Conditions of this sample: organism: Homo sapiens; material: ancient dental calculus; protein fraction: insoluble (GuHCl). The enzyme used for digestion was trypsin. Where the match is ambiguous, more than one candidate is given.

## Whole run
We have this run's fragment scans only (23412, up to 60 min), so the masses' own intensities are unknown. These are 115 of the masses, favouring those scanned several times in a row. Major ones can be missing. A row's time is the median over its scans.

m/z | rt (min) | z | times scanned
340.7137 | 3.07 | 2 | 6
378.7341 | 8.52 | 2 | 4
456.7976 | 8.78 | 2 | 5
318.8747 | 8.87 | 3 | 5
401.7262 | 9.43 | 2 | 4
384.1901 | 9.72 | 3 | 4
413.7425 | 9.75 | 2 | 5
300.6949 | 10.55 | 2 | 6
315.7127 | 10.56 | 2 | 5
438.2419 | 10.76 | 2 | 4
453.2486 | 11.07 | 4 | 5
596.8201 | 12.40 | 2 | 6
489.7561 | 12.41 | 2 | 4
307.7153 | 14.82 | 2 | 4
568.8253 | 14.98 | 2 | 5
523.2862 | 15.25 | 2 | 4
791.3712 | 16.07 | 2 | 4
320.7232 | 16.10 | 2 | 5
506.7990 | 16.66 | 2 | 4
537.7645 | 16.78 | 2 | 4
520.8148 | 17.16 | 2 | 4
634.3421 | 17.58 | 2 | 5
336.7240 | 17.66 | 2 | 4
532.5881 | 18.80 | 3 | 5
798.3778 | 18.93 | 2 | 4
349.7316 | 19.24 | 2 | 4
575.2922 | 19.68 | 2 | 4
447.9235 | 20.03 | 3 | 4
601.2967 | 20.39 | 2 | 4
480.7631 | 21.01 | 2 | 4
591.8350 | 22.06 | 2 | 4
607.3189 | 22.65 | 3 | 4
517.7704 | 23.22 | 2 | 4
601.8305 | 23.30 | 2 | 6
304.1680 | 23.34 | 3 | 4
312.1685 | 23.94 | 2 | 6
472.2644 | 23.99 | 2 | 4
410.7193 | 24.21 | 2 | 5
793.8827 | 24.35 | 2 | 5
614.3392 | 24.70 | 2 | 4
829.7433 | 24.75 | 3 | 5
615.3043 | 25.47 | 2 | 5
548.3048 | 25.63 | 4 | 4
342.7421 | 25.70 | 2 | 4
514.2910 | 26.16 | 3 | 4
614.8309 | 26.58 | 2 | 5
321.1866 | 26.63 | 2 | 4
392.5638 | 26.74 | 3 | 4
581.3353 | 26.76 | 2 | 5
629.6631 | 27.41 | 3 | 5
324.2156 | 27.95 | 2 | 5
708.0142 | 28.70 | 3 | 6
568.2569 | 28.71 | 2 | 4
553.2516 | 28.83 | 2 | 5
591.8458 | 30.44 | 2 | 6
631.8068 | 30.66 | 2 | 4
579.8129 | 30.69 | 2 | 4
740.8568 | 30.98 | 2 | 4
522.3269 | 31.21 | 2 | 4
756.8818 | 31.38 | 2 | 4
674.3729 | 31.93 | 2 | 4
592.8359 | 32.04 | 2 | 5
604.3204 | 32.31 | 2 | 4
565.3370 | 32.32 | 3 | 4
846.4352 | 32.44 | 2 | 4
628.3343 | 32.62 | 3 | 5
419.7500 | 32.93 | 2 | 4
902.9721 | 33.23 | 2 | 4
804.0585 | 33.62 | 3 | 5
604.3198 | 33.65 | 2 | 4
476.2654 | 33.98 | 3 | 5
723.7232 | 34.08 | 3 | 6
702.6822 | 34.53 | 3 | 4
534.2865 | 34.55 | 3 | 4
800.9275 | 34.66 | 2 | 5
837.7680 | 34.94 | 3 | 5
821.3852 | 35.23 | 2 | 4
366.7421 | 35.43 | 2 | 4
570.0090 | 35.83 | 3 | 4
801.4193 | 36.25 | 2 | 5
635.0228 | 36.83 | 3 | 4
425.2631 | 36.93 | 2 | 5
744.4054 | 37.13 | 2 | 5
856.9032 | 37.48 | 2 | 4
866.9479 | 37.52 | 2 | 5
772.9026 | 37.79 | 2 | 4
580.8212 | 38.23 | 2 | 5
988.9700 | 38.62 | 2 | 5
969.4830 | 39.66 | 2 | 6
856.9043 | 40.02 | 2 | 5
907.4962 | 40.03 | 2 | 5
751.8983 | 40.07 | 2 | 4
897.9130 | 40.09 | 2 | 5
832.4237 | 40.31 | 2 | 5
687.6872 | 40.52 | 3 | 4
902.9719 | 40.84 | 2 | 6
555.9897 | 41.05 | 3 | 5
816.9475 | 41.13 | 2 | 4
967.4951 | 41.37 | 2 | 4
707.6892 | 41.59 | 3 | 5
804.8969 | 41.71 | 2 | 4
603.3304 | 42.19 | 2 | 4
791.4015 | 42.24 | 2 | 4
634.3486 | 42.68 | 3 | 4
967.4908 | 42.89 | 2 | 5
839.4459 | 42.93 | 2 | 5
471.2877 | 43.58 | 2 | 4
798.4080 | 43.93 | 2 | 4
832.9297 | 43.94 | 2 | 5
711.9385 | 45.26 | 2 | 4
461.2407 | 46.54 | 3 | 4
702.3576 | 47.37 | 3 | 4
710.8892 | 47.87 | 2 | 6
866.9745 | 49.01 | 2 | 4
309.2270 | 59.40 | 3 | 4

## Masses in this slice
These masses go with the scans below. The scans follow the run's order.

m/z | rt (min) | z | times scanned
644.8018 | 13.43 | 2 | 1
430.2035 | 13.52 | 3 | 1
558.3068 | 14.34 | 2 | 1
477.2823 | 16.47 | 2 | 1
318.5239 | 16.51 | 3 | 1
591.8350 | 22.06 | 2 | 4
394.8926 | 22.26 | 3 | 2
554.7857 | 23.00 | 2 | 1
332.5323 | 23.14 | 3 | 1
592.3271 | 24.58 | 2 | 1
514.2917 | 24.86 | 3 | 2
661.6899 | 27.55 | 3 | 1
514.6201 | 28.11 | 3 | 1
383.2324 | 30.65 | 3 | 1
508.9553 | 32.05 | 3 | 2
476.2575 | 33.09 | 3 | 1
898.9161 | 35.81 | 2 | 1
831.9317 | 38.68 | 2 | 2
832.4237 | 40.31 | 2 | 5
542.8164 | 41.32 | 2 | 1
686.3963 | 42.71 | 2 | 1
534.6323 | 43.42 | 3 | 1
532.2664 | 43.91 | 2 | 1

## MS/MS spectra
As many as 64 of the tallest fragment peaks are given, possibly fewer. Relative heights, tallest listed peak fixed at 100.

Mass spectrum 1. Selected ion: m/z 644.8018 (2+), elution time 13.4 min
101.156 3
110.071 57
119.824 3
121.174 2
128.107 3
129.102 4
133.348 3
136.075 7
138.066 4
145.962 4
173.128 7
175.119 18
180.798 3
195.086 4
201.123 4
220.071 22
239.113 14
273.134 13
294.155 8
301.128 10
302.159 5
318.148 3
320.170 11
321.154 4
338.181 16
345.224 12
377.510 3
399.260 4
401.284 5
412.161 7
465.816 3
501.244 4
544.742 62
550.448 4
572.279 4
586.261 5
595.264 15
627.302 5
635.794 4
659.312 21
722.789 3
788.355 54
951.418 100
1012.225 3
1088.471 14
Candidate: VTHYESAYYR - 0.99
Matched peaks:
imm. H: 110.071
imm. Y: 136.075
a2: 173.128
y1: 175.119
b2: 201.123
int. TH: 239.113
int. HY-CO: 273.134
int. HY: 301.128
b3-H2O: 320.170
y2-NH3: 321.154
b3: 338.181
b4: 501.244
y8^2: 544.742
y4: 572.279
y9-H2O^2: 586.261
y9^2: 595.264
parent-H2O^2: 635.794
y5: 659.312
b7: 788.355
b8: 951.418
y8: 1088.471

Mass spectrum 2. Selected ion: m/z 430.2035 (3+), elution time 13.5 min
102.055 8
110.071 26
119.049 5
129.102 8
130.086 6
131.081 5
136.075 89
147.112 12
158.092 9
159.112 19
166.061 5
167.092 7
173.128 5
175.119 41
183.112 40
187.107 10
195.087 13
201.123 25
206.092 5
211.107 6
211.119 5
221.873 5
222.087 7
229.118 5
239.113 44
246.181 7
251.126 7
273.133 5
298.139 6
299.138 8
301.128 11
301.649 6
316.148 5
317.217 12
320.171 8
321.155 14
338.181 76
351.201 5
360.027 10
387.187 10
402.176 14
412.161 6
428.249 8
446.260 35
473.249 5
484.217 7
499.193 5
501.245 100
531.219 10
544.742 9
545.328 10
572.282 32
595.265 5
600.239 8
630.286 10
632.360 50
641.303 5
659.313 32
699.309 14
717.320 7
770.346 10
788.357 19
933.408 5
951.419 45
The same neutral mass as scan 1, at another charge and at about the same time. The peaks in common include scan 1's b4, b7, b8, y1, y4, y5, y8^2 and y9^2.
Candidate: VTHYESAYYR - 0.99
Matched peaks:
imm. E: 102.055
imm. H: 110.071
imm. Y: 136.075
y1-NH3: 158.092
a2: 173.128
y1: 175.119
b2-H2O: 183.112
b2: 201.123
int. TH-CO: 211.119
int. TH: 239.113
b4^2: 251.126
int. HY-CO: 273.133
int. HY: 301.128
b3-H2O: 320.171
y2-NH3: 321.155
b3: 338.181
int. THY: 402.176
a4: 473.249
y3-NH3: 484.217
b4: 501.245
int. THYE: 531.219
y8^2: 544.742
y4: 572.282
y9^2: 595.265
b5: 630.286
y5-H2O: 641.303
y5: 659.313
b6-H2O: 699.309
b6: 717.320
b7-H2O: 770.346
b7: 788.357
b8-H2O: 933.408
b8: 951.419

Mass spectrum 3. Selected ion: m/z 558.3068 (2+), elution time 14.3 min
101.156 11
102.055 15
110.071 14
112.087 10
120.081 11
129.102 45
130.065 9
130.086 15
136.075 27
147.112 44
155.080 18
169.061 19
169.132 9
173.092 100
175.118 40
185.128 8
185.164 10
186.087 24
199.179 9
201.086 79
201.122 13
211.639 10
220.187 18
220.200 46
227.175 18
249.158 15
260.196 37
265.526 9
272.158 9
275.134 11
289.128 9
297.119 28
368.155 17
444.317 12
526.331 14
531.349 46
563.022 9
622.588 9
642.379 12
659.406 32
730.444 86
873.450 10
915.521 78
Candidate: AEGQAQSAILK - 0.99
Matched peaks:
imm. E: 102.055
y1-H2O: 129.102
y1-NH3: 130.086
y1: 147.112
a2: 173.092
int. AI: 185.128
int. GQ: 186.087
int. IL-CO: 199.179
b2: 201.086
int. IL: 227.175
y2: 260.196
int. SAI: 272.158
b4-H2O: 368.155
y4: 444.317
y5: 531.349
y6-NH3: 642.379
y6: 659.406
y7: 730.444
y9: 915.521

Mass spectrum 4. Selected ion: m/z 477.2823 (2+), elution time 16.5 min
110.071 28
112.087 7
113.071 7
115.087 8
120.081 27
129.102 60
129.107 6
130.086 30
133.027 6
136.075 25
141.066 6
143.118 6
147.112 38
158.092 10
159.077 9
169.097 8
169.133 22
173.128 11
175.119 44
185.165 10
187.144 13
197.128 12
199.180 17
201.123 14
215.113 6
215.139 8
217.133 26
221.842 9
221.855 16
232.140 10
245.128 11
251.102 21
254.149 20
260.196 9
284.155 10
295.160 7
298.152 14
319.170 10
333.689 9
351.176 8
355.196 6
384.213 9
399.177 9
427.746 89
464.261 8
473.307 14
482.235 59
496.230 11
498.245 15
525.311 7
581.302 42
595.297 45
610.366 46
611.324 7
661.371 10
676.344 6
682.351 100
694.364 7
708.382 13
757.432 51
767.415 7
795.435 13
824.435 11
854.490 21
Candidate: VPFHNVIK - 0.99
Matched peaks:
imm. H: 110.071
imm. F: 120.081
y1-H2O: 129.102
y1-NH3: 130.086
y1: 147.112
a2: 169.133
b2: 197.128
y2: 260.196
b5^2: 298.152
int. HNV: 351.176
int. FHN: 399.177
y7^2: 427.746
int. HNVI: 464.261
y4: 473.307
int. PFHN: 496.230
int. FHNV: 498.245
b5: 595.297
y5: 610.366
b6: 694.364
int. PFHNVI: 708.382
y6: 757.432
y7: 854.490

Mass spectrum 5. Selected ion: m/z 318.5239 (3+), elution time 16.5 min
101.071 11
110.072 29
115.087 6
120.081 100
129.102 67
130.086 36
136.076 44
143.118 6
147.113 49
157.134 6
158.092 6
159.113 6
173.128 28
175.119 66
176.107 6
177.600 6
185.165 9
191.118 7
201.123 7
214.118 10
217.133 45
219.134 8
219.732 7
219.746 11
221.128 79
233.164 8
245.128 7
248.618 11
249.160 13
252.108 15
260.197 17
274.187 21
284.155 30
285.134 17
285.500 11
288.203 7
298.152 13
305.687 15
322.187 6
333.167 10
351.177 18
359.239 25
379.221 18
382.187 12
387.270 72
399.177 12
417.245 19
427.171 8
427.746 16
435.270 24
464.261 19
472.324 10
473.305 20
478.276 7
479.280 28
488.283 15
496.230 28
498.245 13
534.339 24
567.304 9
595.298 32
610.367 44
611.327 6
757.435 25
Same neutral mass as scan 4, at another charge and at about the same time. Shared peaks include scan 4's b5, b5^2, y1, y2, y4, y5, y6 and y7^2.
Candidate: VPFHNVIK - 0.99
Matched peaks:
imm. H: 110.072
imm. F: 120.081
y1-H2O: 129.102
y1-NH3: 130.086
y1: 147.113
y2: 260.197
y7^3: 285.500
b5^2: 298.152
y5^2: 305.687
int. HNV: 351.177
y6^2: 379.221
int. PFH: 382.187
int. FHN: 399.177
y7^2: 427.746
int. HNVI: 464.261
y4: 473.305
int. PFHN: 496.230
int. FHNV: 498.245
a5: 567.304
b5: 595.298
y5: 610.367
y6: 757.435

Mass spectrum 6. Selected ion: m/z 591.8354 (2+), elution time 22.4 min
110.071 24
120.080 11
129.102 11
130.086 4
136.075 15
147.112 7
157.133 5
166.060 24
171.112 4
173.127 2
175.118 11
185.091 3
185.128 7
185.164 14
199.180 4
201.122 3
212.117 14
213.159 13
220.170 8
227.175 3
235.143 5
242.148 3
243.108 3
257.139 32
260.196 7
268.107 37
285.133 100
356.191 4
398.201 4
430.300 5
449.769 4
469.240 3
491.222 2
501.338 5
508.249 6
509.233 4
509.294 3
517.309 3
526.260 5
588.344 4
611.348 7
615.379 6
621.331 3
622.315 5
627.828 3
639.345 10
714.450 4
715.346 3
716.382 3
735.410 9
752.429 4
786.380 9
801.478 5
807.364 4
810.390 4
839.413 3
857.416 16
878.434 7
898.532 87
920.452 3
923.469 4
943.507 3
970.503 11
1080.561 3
Candidate: FHPSVNAGIIK - 0.99
Matched peaks:
imm. H: 110.071
imm. F: 120.080
y1-H2O: 129.102
y1-NH3: 130.086
y1: 147.112
int. GI: 171.112
int. PS: 185.091
int. II-CO: 199.180
int. II: 227.175
int. AGI: 242.148
int. NAG: 243.108
a2: 257.139
y2: 260.196
b2: 285.133
int. NAGI: 356.191
int. PSVN: 398.201
y4: 430.300
y9^2: 449.769
int. PSVNA: 469.240
y5: 501.338
y10-H2O^2: 509.294
int. PSVNAG: 526.260
y6: 615.379
y7: 714.450
y8: 801.478
b8: 810.390
y9: 898.532
b9: 923.469

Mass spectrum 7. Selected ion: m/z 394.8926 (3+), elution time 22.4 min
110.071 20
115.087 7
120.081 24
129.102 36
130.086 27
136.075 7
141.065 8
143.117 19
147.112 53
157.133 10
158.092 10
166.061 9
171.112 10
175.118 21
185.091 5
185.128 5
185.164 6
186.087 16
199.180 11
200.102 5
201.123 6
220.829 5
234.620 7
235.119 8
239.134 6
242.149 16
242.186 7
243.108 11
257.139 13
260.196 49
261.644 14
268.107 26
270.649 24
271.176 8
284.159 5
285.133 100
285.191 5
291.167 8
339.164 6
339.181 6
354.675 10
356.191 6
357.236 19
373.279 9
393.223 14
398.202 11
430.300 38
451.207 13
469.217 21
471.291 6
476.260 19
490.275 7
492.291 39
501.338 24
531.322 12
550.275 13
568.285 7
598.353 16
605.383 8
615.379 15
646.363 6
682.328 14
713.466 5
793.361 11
The same neutral mass as scan 6, in a different charge state and at about the same time. The peaks in common include that scan's b2, y1, y2, y4, y5 and y6.
Candidate: FHPSVNAGIIK - 0.99
Matched peaks:
imm. H: 110.071
imm. F: 120.081
y1-H2O: 129.102
y1-NH3: 130.086
int. GI-CO: 143.117
y1: 147.112
int. NA-CO: 158.092
int. GI: 171.112
int. PS: 185.091
int. NA: 186.087
int. HP: 235.119
int. AGI: 242.149
y2-H2O: 242.186
int. NAG: 243.108
a2: 257.139
y2: 260.196
int. PSV: 284.159
b2: 285.133
int. NAGI: 356.191
y3: 373.279
int. PSVN: 398.202
y4: 430.300
b4-H2O: 451.207
b4: 469.217
y5: 501.338
b5-H2O: 550.275
b5: 568.285
y6-NH3: 598.353
y6: 615.379
b6: 682.328
b8-NH3: 793.361

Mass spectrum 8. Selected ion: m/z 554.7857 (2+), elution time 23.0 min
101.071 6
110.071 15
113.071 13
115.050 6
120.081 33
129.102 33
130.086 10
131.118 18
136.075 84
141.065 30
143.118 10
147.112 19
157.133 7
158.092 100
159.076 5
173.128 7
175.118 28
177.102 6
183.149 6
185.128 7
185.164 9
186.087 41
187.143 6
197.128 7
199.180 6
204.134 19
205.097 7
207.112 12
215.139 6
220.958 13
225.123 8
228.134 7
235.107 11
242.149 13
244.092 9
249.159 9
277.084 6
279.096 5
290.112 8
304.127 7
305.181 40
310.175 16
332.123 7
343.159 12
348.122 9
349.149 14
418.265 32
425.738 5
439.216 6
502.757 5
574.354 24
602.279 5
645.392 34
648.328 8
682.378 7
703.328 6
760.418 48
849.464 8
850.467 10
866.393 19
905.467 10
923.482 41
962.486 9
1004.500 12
Candidate: NAYDAGVLTGK - 0.99
Matched peaks:
y1-H2O: 129.102
y1-NH3: 130.086
imm. Y: 136.075
int. TG-H2O: 141.065
y1: 147.112
a2: 158.092
int. TG: 159.076
b2: 186.087
int. LT-CO: 187.143
int. LT-H2O: 197.128
y2: 204.134
int. AY-CO: 207.112
int. LT: 215.139
int. AGV: 228.134
int. AY: 235.107
int. DAG: 244.092
int. YD: 279.096
y3: 305.181
b3-NH3: 332.123
int. DAGV: 343.159
b3: 349.149
y4: 418.265
y6: 574.354
y7: 645.392
y8: 760.418
y9-H2O: 905.467
y9: 923.482

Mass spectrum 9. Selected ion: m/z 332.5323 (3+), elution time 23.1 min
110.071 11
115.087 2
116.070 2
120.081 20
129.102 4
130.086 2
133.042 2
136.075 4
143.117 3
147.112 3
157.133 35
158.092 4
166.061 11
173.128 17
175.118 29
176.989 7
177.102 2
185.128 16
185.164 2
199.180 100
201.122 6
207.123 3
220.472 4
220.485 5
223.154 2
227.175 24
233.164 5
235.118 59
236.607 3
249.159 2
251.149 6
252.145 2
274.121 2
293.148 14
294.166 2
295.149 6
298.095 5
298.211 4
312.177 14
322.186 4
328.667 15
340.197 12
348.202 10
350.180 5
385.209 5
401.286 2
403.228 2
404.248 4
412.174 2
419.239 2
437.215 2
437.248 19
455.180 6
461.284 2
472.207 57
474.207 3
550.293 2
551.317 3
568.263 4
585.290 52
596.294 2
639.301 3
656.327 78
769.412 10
Candidate: LLLAIC[+57.0215]HR - 0.99
Matched peaks:
imm. H: 110.071
imm. C(cam): 133.042
int. LA-CO: 157.133
y1-NH3: 158.092
y1: 175.118
int. LA: 185.128
a2: 199.180
b2: 227.175
y3^2: 236.607
int. IC[+57.0215]: 274.121
y4^2: 293.148
y2-H2O: 294.166
y2-NH3: 295.149
int. C[+57.0215]H: 298.095
int. LLA: 298.211
y2: 312.177
y5^2: 328.667
y6^2: 385.209
y3-NH3: 455.180
y3: 472.207
y4-NH3: 568.263
y4: 585.290
y5-NH3: 639.301
y5: 656.327
y6: 769.412

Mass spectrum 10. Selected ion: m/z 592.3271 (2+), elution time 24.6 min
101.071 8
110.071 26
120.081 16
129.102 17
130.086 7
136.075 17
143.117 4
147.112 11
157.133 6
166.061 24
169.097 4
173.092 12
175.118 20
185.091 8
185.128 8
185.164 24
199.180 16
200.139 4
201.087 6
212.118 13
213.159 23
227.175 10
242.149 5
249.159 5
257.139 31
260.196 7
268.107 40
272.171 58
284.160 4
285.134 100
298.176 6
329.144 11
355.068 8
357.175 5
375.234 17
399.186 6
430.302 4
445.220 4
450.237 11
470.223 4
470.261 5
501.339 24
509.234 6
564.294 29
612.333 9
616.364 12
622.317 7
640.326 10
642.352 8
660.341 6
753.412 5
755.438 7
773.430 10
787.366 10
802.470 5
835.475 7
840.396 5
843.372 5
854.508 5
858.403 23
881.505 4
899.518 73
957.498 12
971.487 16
Against scan 6, this peptide measures about 0.98 Da heavier. The peaks in common include that scan's b2, y1, y2, y4 and y5. Moved by the same mass: scan 6's y6 to 616.364, y8 to 802.470, y9 to 899.518.
Candidate: FHPSVN[+0.9840]AGIIK - 0.99
Matched peaks:
imm. H: 110.071
imm. F: 120.081
y1-H2O: 129.102
y1-NH3: 130.086
y1: 147.112
int. AGI: 242.149
a2: 257.139
y2: 260.196
int. PSV: 284.160
b2: 285.134
int. N[+0.9840]AGI: 357.175
int. PSVN[+0.9840]: 399.186
y4: 430.302
int. PSVN[+0.9840]A: 470.223
y5: 501.339
y6: 616.364
y8: 802.470
y9-H2O: 881.505
y9: 899.518

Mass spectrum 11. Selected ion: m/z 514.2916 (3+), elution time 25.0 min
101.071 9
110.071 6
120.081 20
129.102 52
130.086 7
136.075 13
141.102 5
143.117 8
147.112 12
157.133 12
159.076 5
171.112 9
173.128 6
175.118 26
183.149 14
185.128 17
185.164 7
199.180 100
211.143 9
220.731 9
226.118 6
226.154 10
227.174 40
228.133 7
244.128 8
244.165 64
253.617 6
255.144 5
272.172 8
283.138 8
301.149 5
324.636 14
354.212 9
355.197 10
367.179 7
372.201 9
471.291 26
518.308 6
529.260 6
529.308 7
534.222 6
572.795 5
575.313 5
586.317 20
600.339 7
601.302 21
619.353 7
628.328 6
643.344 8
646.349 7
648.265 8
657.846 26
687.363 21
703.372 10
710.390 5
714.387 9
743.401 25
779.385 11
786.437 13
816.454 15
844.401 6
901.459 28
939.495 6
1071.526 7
Candidate: ILIGDKDVTDVQPK - 0.99
Matched peaks:
imm. Q: 101.071
y1-H2O: 129.102
y1-NH3: 130.086
int. IG-CO: 143.117
y1: 147.112
int. IG: 171.112
a2: 199.180
int. QP: 226.118
y2-H2O: 226.154
b2: 227.174
int. VQ: 228.133
int. DK: 244.128
y2: 244.165
int. GDK: 301.149
y3-H2O: 354.212
y3-NH3: 355.197
y4: 471.291
y10^2: 572.795
y5: 586.317
y11^2: 601.302
y12^2: 657.846
y6: 687.363
y13^2: 714.387
y7: 786.437
y8: 901.459

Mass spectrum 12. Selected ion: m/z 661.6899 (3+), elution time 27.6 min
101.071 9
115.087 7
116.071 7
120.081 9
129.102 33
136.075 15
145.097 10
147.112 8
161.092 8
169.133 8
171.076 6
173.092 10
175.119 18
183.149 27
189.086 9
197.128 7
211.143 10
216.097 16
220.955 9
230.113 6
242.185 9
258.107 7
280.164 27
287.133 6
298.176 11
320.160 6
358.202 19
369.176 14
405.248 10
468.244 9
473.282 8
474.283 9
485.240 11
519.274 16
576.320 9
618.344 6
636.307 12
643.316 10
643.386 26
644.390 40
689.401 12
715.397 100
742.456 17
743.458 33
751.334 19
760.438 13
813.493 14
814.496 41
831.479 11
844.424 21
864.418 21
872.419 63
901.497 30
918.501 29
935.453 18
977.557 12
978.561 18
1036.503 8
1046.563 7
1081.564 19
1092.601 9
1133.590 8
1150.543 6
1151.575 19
Candidate: GSQVRDTGAPISVPVGDVTK - 0.90
Matched peaks:
imm. Q: 101.071
y2-NH3^2: 116.071
y1-H2O: 129.102
y1: 147.112
int. PIS-H2O: 280.164
int. PIS: 298.176
y7^2: 358.202
int. PVGD: 369.176
int. PVGDV: 468.244
b10^2: 485.240
y5: 519.274
y6: 618.344
b6: 643.316
y7: 715.397
a9: 844.424
b9: 872.419
y9: 901.497
b12-H2O: 1151.575
Probable second peptide in the scan: GATNYAVGLAVQR/2 at m/z 660.36, with y1 175.119, b3 230.113, y4 473.282, y6 643.386, y7 742.456, y8 813.493

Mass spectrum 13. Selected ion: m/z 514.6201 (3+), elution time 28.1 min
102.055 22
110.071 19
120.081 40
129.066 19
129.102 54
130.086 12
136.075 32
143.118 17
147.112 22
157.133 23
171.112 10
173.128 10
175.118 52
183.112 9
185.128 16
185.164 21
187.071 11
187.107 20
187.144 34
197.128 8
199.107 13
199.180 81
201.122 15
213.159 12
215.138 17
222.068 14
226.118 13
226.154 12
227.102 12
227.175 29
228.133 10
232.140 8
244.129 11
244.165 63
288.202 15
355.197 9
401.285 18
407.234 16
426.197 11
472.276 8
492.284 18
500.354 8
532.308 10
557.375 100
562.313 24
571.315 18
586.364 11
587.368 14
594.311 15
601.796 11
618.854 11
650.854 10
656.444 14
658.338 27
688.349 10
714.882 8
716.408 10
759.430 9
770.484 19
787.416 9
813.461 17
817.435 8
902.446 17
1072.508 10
Against scan 11, the neutral mass is about 0.99 Da heavier. The peaks in common include that scan's b2, y1 and y2. Moved by the same mass, divided by the ion's charge: scan 11's y4 to 472.276, y6 to 688.349, y7 to 787.416, y8 to 902.446, y11^2 to 601.796.
Candidate: ILIGDKDVTDVQ[+0.9840]PK - 0.98
Matched peaks:
y1-H2O: 129.102
y1-NH3: 130.086
y1: 147.112
y3^2: 187.107
a2: 199.180
y2-H2O: 226.154
b2: 227.175
y2: 244.165
y3-H2O: 355.197
y4: 472.276
y11^2: 601.796
y12^2: 658.338
y6: 688.349
y13^2: 714.882
y7: 787.416
y8: 902.446

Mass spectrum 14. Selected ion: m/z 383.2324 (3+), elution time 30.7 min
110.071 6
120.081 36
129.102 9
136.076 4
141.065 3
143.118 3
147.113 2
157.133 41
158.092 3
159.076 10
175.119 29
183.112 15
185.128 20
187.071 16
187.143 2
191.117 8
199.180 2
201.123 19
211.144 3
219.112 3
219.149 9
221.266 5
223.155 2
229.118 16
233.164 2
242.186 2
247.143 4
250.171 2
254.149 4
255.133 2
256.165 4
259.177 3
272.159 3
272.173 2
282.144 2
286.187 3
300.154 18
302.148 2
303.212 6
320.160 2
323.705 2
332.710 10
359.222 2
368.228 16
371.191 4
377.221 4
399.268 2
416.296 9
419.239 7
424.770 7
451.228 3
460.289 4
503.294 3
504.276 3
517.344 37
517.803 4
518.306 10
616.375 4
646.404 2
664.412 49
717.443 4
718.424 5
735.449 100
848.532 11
Candidate: LDAIAFTIKR - 0.99
Matched peaks:
imm. F: 120.081
int. AI-CO: 157.133
y1-NH3: 158.092
int. DA-CO: 159.076
y1: 175.119
int. AI: 185.128
int. DA: 187.071
int. AF-CO: 191.117
a2: 201.123
int. AF: 219.112
b2: 229.118
int. IK: 242.186
y4-H2O^2: 250.171
int. AIA: 256.165
y4^2: 259.177
a3: 272.159
b3-H2O: 282.144
y2-NH3: 286.187
b3: 300.154
int. AFT-H2O: 302.148
y2: 303.212
int. AFT: 320.160
y5-H2O^2: 323.705
y5^2: 332.710
y6-H2O^2: 359.222
y6^2: 368.228
int. DAIA: 371.191
y3-NH3: 399.268
y3: 416.296
y7^2: 424.770
y8^2: 460.289
y4: 517.344
y9^2: 517.803
y5-H2O: 646.404
y5: 664.412
y6-H2O: 717.443
y6-NH3: 718.424
y6: 735.449
y7: 848.532

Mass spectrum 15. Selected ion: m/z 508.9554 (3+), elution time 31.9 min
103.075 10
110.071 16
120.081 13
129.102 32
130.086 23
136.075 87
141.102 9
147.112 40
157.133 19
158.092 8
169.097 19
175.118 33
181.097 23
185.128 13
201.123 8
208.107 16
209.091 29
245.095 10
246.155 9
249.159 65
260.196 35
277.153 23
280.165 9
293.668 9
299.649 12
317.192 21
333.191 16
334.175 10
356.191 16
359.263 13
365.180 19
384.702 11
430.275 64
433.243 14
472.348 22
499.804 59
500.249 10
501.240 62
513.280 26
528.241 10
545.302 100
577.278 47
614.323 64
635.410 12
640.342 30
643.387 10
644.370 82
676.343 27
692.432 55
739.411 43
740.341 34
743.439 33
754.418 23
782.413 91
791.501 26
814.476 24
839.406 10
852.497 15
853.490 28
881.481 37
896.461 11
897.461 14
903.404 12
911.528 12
Candidate: TRQDLPAVVDLAAR - 0.99
Matched peaks:
y1-NH3: 158.092
y1: 175.118
y2: 246.155
y3: 317.192
b6^2: 356.191
y4: 430.275
b4: 501.240
y5: 545.302
b5: 614.323
y6: 644.370
y7: 743.439
a7: 754.418
b7: 782.413
y8: 814.476
a8: 853.490
b8: 881.481
y9: 911.528

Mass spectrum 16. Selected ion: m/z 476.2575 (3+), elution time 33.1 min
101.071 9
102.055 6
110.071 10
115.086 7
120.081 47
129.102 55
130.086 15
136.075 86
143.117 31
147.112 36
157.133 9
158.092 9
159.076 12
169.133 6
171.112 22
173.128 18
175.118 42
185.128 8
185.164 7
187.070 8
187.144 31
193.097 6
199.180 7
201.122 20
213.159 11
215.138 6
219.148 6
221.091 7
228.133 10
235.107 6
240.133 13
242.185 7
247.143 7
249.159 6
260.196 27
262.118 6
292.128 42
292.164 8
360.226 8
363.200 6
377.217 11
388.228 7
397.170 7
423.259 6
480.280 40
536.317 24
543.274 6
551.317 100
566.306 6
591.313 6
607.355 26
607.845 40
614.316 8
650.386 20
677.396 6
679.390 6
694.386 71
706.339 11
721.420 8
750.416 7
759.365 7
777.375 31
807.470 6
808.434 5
Candidate: YKEGLDAVAGYIK - 0.99
Matched peaks:
imm. E: 102.055
y1-H2O: 129.102
y1-NH3: 130.086
imm. Y: 136.075
y1: 147.112
int. VAG: 228.133
y2-H2O: 242.185
y2: 260.196
int. AGY: 292.128
b2: 292.164
y3: 423.259
y4: 480.280
y5: 551.317
b5: 591.313
y6: 650.386
b6: 706.339
y7: 721.420
b7-H2O: 759.365
b7: 777.375

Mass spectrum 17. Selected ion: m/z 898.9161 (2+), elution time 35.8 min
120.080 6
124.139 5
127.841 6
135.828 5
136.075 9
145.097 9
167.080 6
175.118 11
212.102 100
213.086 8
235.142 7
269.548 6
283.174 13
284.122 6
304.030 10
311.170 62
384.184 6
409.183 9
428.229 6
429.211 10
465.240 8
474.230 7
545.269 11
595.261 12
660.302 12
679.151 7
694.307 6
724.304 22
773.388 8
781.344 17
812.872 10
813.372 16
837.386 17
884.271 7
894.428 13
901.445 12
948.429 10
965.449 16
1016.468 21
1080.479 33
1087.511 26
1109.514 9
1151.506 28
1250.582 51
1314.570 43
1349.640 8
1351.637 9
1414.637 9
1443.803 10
Candidate: ATPNVYADQIEWM[+15.9949]SR - 0.99
Matched peaks:
imm. Y: 136.075
a2: 145.097
y1: 175.118
int. PNV: 311.170
b4: 384.184
y3: 409.183
int. IEW: 429.211
b5-H2O: 465.240
int. PNVY: 474.230
int. PNVYA: 545.269
y4: 595.261
y5-CH4SO: 660.302
y5: 724.304
y6-CH4SO: 773.388
y13^2: 812.872
y13^2 M+1: 813.372
y6: 837.386
y7-CH4SO: 901.445
y7: 965.449
y8-CH4SO: 1016.468
y8: 1080.479
y9-CH4SO: 1087.511
y9: 1151.506
y10: 1314.570
y11-CH4SO: 1349.640

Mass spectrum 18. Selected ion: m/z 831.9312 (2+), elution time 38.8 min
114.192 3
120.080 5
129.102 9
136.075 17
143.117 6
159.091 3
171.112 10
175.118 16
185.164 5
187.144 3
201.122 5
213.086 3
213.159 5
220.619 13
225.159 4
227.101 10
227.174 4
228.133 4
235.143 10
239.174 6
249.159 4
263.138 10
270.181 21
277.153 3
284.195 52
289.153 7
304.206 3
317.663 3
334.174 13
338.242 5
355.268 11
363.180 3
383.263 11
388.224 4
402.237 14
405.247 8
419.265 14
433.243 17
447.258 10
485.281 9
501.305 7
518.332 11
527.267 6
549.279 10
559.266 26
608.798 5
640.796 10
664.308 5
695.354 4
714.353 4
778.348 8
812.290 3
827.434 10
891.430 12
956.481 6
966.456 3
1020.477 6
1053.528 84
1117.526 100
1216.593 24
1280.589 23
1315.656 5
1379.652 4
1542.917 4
Candidate: LGIVYPELNDM[+15.9949]QVR - 0.99
Matched peaks:
imm. Y: 136.075
a2: 143.117
b2: 171.112
y1: 175.118
int. IV-CO: 185.164
int. IV: 213.159
int. PE: 227.101
int. LN: 228.133
int. VY-CO: 235.143
int. VY: 263.138
int. GIV: 270.181
b3: 284.195
a4: 355.268
b4: 383.263
int. GIVY: 433.243
y4-CH4SO: 485.281
y9-CH4SO^2: 527.267
y4: 549.279
y9^2: 559.266
y10-CH4SO^2: 608.798
y10^2: 640.796
y5: 664.308
y6-CH4SO: 714.353
y6: 778.348
y7-CH4SO: 827.434
y7: 891.430
y8-CH4SO: 956.481
y8: 1020.477
y9-CH4SO: 1053.528
y9: 1117.526
y10-CH4SO: 1216.593
y10: 1280.589
y11-CH4SO: 1315.656
y11: 1379.652

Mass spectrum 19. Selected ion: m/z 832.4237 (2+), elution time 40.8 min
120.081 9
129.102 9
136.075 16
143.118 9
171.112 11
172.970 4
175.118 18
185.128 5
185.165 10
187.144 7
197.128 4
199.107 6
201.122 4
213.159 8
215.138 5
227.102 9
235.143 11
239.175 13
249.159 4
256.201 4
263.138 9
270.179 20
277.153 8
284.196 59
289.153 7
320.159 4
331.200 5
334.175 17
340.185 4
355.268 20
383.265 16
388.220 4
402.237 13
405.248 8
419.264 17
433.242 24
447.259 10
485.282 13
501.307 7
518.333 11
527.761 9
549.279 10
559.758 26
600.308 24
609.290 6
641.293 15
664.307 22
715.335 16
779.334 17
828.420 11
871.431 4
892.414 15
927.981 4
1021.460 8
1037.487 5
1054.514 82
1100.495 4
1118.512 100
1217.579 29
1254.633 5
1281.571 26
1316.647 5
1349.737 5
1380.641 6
Relative to scan 18, this peptide measures about 0.99 Da heavier. The peaks in common include scan 18's b2, b3, b4, y1, y4 and y5. Shifted by that mass, divided by the ion's charge: that scan's y6 to 779.334, y7 to 892.414, y8 to 1021.460, y9 to 1118.512, y9^2 to 559.758.
Candidate: LGIVYPELN[+0.9840]DM[+15.9949]QVR - 0.99
Matched peaks:
imm. Y: 136.075
a2: 143.118
b2: 171.112
y1: 175.118
int. IV-CO: 185.165
int. PE-CO: 199.107
int. IV: 213.159
int. PE: 227.102
int. VY-CO: 235.143
a3: 256.201
int. VY: 263.138
int. GIV: 270.179
b3: 284.196
int. PEL: 340.185
a4: 355.268
b4: 383.265
int. GIVY: 433.242
y4-CH4SO: 485.282
y9-CH4SO^2: 527.761
y4: 549.279
y9^2: 559.758
y5-CH4SO: 600.308
y10-CH4SO^2: 609.290
y10^2: 641.293
y5: 664.307
y6-CH4SO: 715.335
y6: 779.334
y7-CH4SO: 828.420
y7: 892.414
y8: 1021.460
y9-CH4SO: 1054.514
y9-H2O: 1100.495
y9: 1118.512
y10-CH4SO: 1217.579
y10: 1281.571
y11-CH4SO: 1316.647
y11: 1380.641

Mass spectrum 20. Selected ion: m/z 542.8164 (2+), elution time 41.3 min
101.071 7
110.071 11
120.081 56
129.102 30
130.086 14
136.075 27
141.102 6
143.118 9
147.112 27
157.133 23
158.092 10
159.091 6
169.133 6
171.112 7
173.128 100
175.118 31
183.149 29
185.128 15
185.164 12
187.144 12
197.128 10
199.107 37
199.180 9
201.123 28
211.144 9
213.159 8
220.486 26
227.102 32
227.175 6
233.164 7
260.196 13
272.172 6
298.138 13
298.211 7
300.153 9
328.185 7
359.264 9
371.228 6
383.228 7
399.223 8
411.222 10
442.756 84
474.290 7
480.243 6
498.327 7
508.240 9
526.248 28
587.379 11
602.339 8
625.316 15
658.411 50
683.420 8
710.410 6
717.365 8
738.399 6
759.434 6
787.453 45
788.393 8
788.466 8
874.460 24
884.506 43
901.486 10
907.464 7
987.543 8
Candidate: SLPEALDVLK - 0.99
Matched peaks:
y1-H2O: 129.102
y1-NH3: 130.086
y1: 147.112
a2: 173.128
b2: 201.123
y2: 260.196
int. PEA: 298.138
int. ALD: 300.153
int. LDV: 328.185
y3: 359.264
int. ALDV: 399.223
int. LPEA: 411.222
y8^2: 442.756
y4: 474.290
b5-H2O: 480.243
int. PEALD: 526.248
y5: 587.379
int. PEALDV: 625.316
y6: 658.411
y7: 787.453
y8: 884.506

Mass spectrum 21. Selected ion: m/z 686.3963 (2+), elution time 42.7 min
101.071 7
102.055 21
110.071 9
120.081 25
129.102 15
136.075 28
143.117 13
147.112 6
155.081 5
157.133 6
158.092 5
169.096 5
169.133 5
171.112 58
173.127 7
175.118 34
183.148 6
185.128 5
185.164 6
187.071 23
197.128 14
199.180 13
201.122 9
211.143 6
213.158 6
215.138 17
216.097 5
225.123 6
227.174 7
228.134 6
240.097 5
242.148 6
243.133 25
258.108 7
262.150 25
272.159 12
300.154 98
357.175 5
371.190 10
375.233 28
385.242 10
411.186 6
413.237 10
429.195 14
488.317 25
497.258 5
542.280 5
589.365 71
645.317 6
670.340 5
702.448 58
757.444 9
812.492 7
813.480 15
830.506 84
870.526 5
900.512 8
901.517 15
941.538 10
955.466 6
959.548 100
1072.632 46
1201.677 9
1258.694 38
Candidate: no confident match

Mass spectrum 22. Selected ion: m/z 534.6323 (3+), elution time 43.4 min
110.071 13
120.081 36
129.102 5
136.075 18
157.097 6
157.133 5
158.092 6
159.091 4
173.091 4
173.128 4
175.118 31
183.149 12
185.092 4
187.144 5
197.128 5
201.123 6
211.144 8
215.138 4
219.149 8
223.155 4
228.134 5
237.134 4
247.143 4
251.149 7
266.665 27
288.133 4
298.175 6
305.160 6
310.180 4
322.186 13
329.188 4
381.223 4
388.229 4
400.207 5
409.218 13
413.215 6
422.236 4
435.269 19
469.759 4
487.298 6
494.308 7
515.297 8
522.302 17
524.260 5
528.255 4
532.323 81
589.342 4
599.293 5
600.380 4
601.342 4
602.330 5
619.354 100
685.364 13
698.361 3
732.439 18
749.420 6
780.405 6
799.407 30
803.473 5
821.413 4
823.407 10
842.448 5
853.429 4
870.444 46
Candidate: ATVHLYNALSPLFR - 0.50; else ATVHLYNALSPIFR - 0.50
The I/L forms fit the peaks equally well.
Matched peaks, assuming the first:
imm. H: 110.071
imm. F: 120.081
imm. Y: 136.075
int. SP-CO: 157.097
y1-NH3: 158.092
b2: 173.091
int. TV-CO: 173.128
y1: 175.118
int. PL-CO: 183.149
int. SP: 185.092
int. TV: 201.123
int. PL: 211.144
int. HL-CO: 223.155
int. VH: 237.134
int. HL: 251.149
y4^2: 266.665
int. LSP: 298.175
y2-NH3: 305.160
y5^2: 310.180
y2: 322.186
a4: 381.223
b7^2: 400.207
b4: 409.218
y3: 435.269
a5: 494.308
y4-NH3: 515.297
b5: 522.302
int. HLYN: 528.255
y4: 532.323
y5-H2O: 601.342
y5-NH3: 602.330
y5: 619.354
b6: 685.364
y6: 732.439
b7: 799.407
y7: 803.473
a8: 842.448
b8: 870.444

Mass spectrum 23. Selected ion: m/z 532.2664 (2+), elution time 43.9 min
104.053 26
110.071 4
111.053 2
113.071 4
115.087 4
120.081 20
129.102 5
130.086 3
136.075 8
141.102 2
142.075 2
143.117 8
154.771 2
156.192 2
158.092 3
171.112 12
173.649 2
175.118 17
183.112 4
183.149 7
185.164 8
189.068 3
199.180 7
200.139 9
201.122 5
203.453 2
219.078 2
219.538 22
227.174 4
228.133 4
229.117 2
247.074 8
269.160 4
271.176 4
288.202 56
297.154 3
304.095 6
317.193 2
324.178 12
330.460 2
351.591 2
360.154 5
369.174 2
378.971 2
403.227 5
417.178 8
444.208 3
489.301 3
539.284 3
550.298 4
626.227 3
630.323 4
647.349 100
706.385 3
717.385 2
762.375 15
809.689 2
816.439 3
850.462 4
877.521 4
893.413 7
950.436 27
Candidate: LGMDPFDLR - 0.99
Matched peaks:
imm. M: 104.053
imm. F: 120.081
a2: 143.117
y1-NH3: 158.092
b2: 171.112
y1: 175.118
int. GM: 189.068
int. DL-CO: 201.122
int. MD-CO: 219.078
int. DL: 229.117
int. MD: 247.074
y2-NH3: 271.176
y2: 288.202
int. GMD: 304.095
y5^2: 324.178
int. DPF: 360.154
y3: 403.227
b4: 417.178
y4: 550.298
y5-NH3: 630.323
y5: 647.349
y6: 762.375
y7: 893.413
y8: 950.436

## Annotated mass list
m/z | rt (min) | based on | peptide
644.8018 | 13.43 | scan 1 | VTHYESAYYR
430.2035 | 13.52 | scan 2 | VTHYESAYYR
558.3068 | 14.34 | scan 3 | AEGQAQSAILK
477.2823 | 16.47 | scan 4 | VPFHNVIK
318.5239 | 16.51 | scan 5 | VPFHNVIK
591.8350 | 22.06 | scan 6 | FHPSVNAGIIK
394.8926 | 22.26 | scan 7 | FHPSVNAGIIK
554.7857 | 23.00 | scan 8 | NAYDAGVLTGK
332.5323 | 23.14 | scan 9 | LLLAIC[+57.0215]HR
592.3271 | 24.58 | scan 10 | FHPSVN[+0.9840]AGIIK
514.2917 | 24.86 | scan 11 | ILIGDKDVTDVQPK
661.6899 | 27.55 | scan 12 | GSQVRDTGAPISVPVGDVTK
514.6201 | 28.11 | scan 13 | ILIGDKDVTDVQ[+0.9840]PK
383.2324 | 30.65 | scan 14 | LDAIAFTIKR
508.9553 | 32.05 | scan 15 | TRQDLPAVVDLAAR
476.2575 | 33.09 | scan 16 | YKEGLDAVAGYIK
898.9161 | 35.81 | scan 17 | ATPNVYADQIEWM[+15.9949]SR
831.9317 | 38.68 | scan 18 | LGIVYPELNDM[+15.9949]QVR
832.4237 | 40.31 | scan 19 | LGIVYPELN[+0.9840]DM[+15.9949]QVR
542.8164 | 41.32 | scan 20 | SLPEALDVLK
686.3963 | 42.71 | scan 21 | unassigned
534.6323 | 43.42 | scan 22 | ATVHLYNALSPLFR (I or L uncertain)
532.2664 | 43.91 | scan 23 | LGMDPFDLR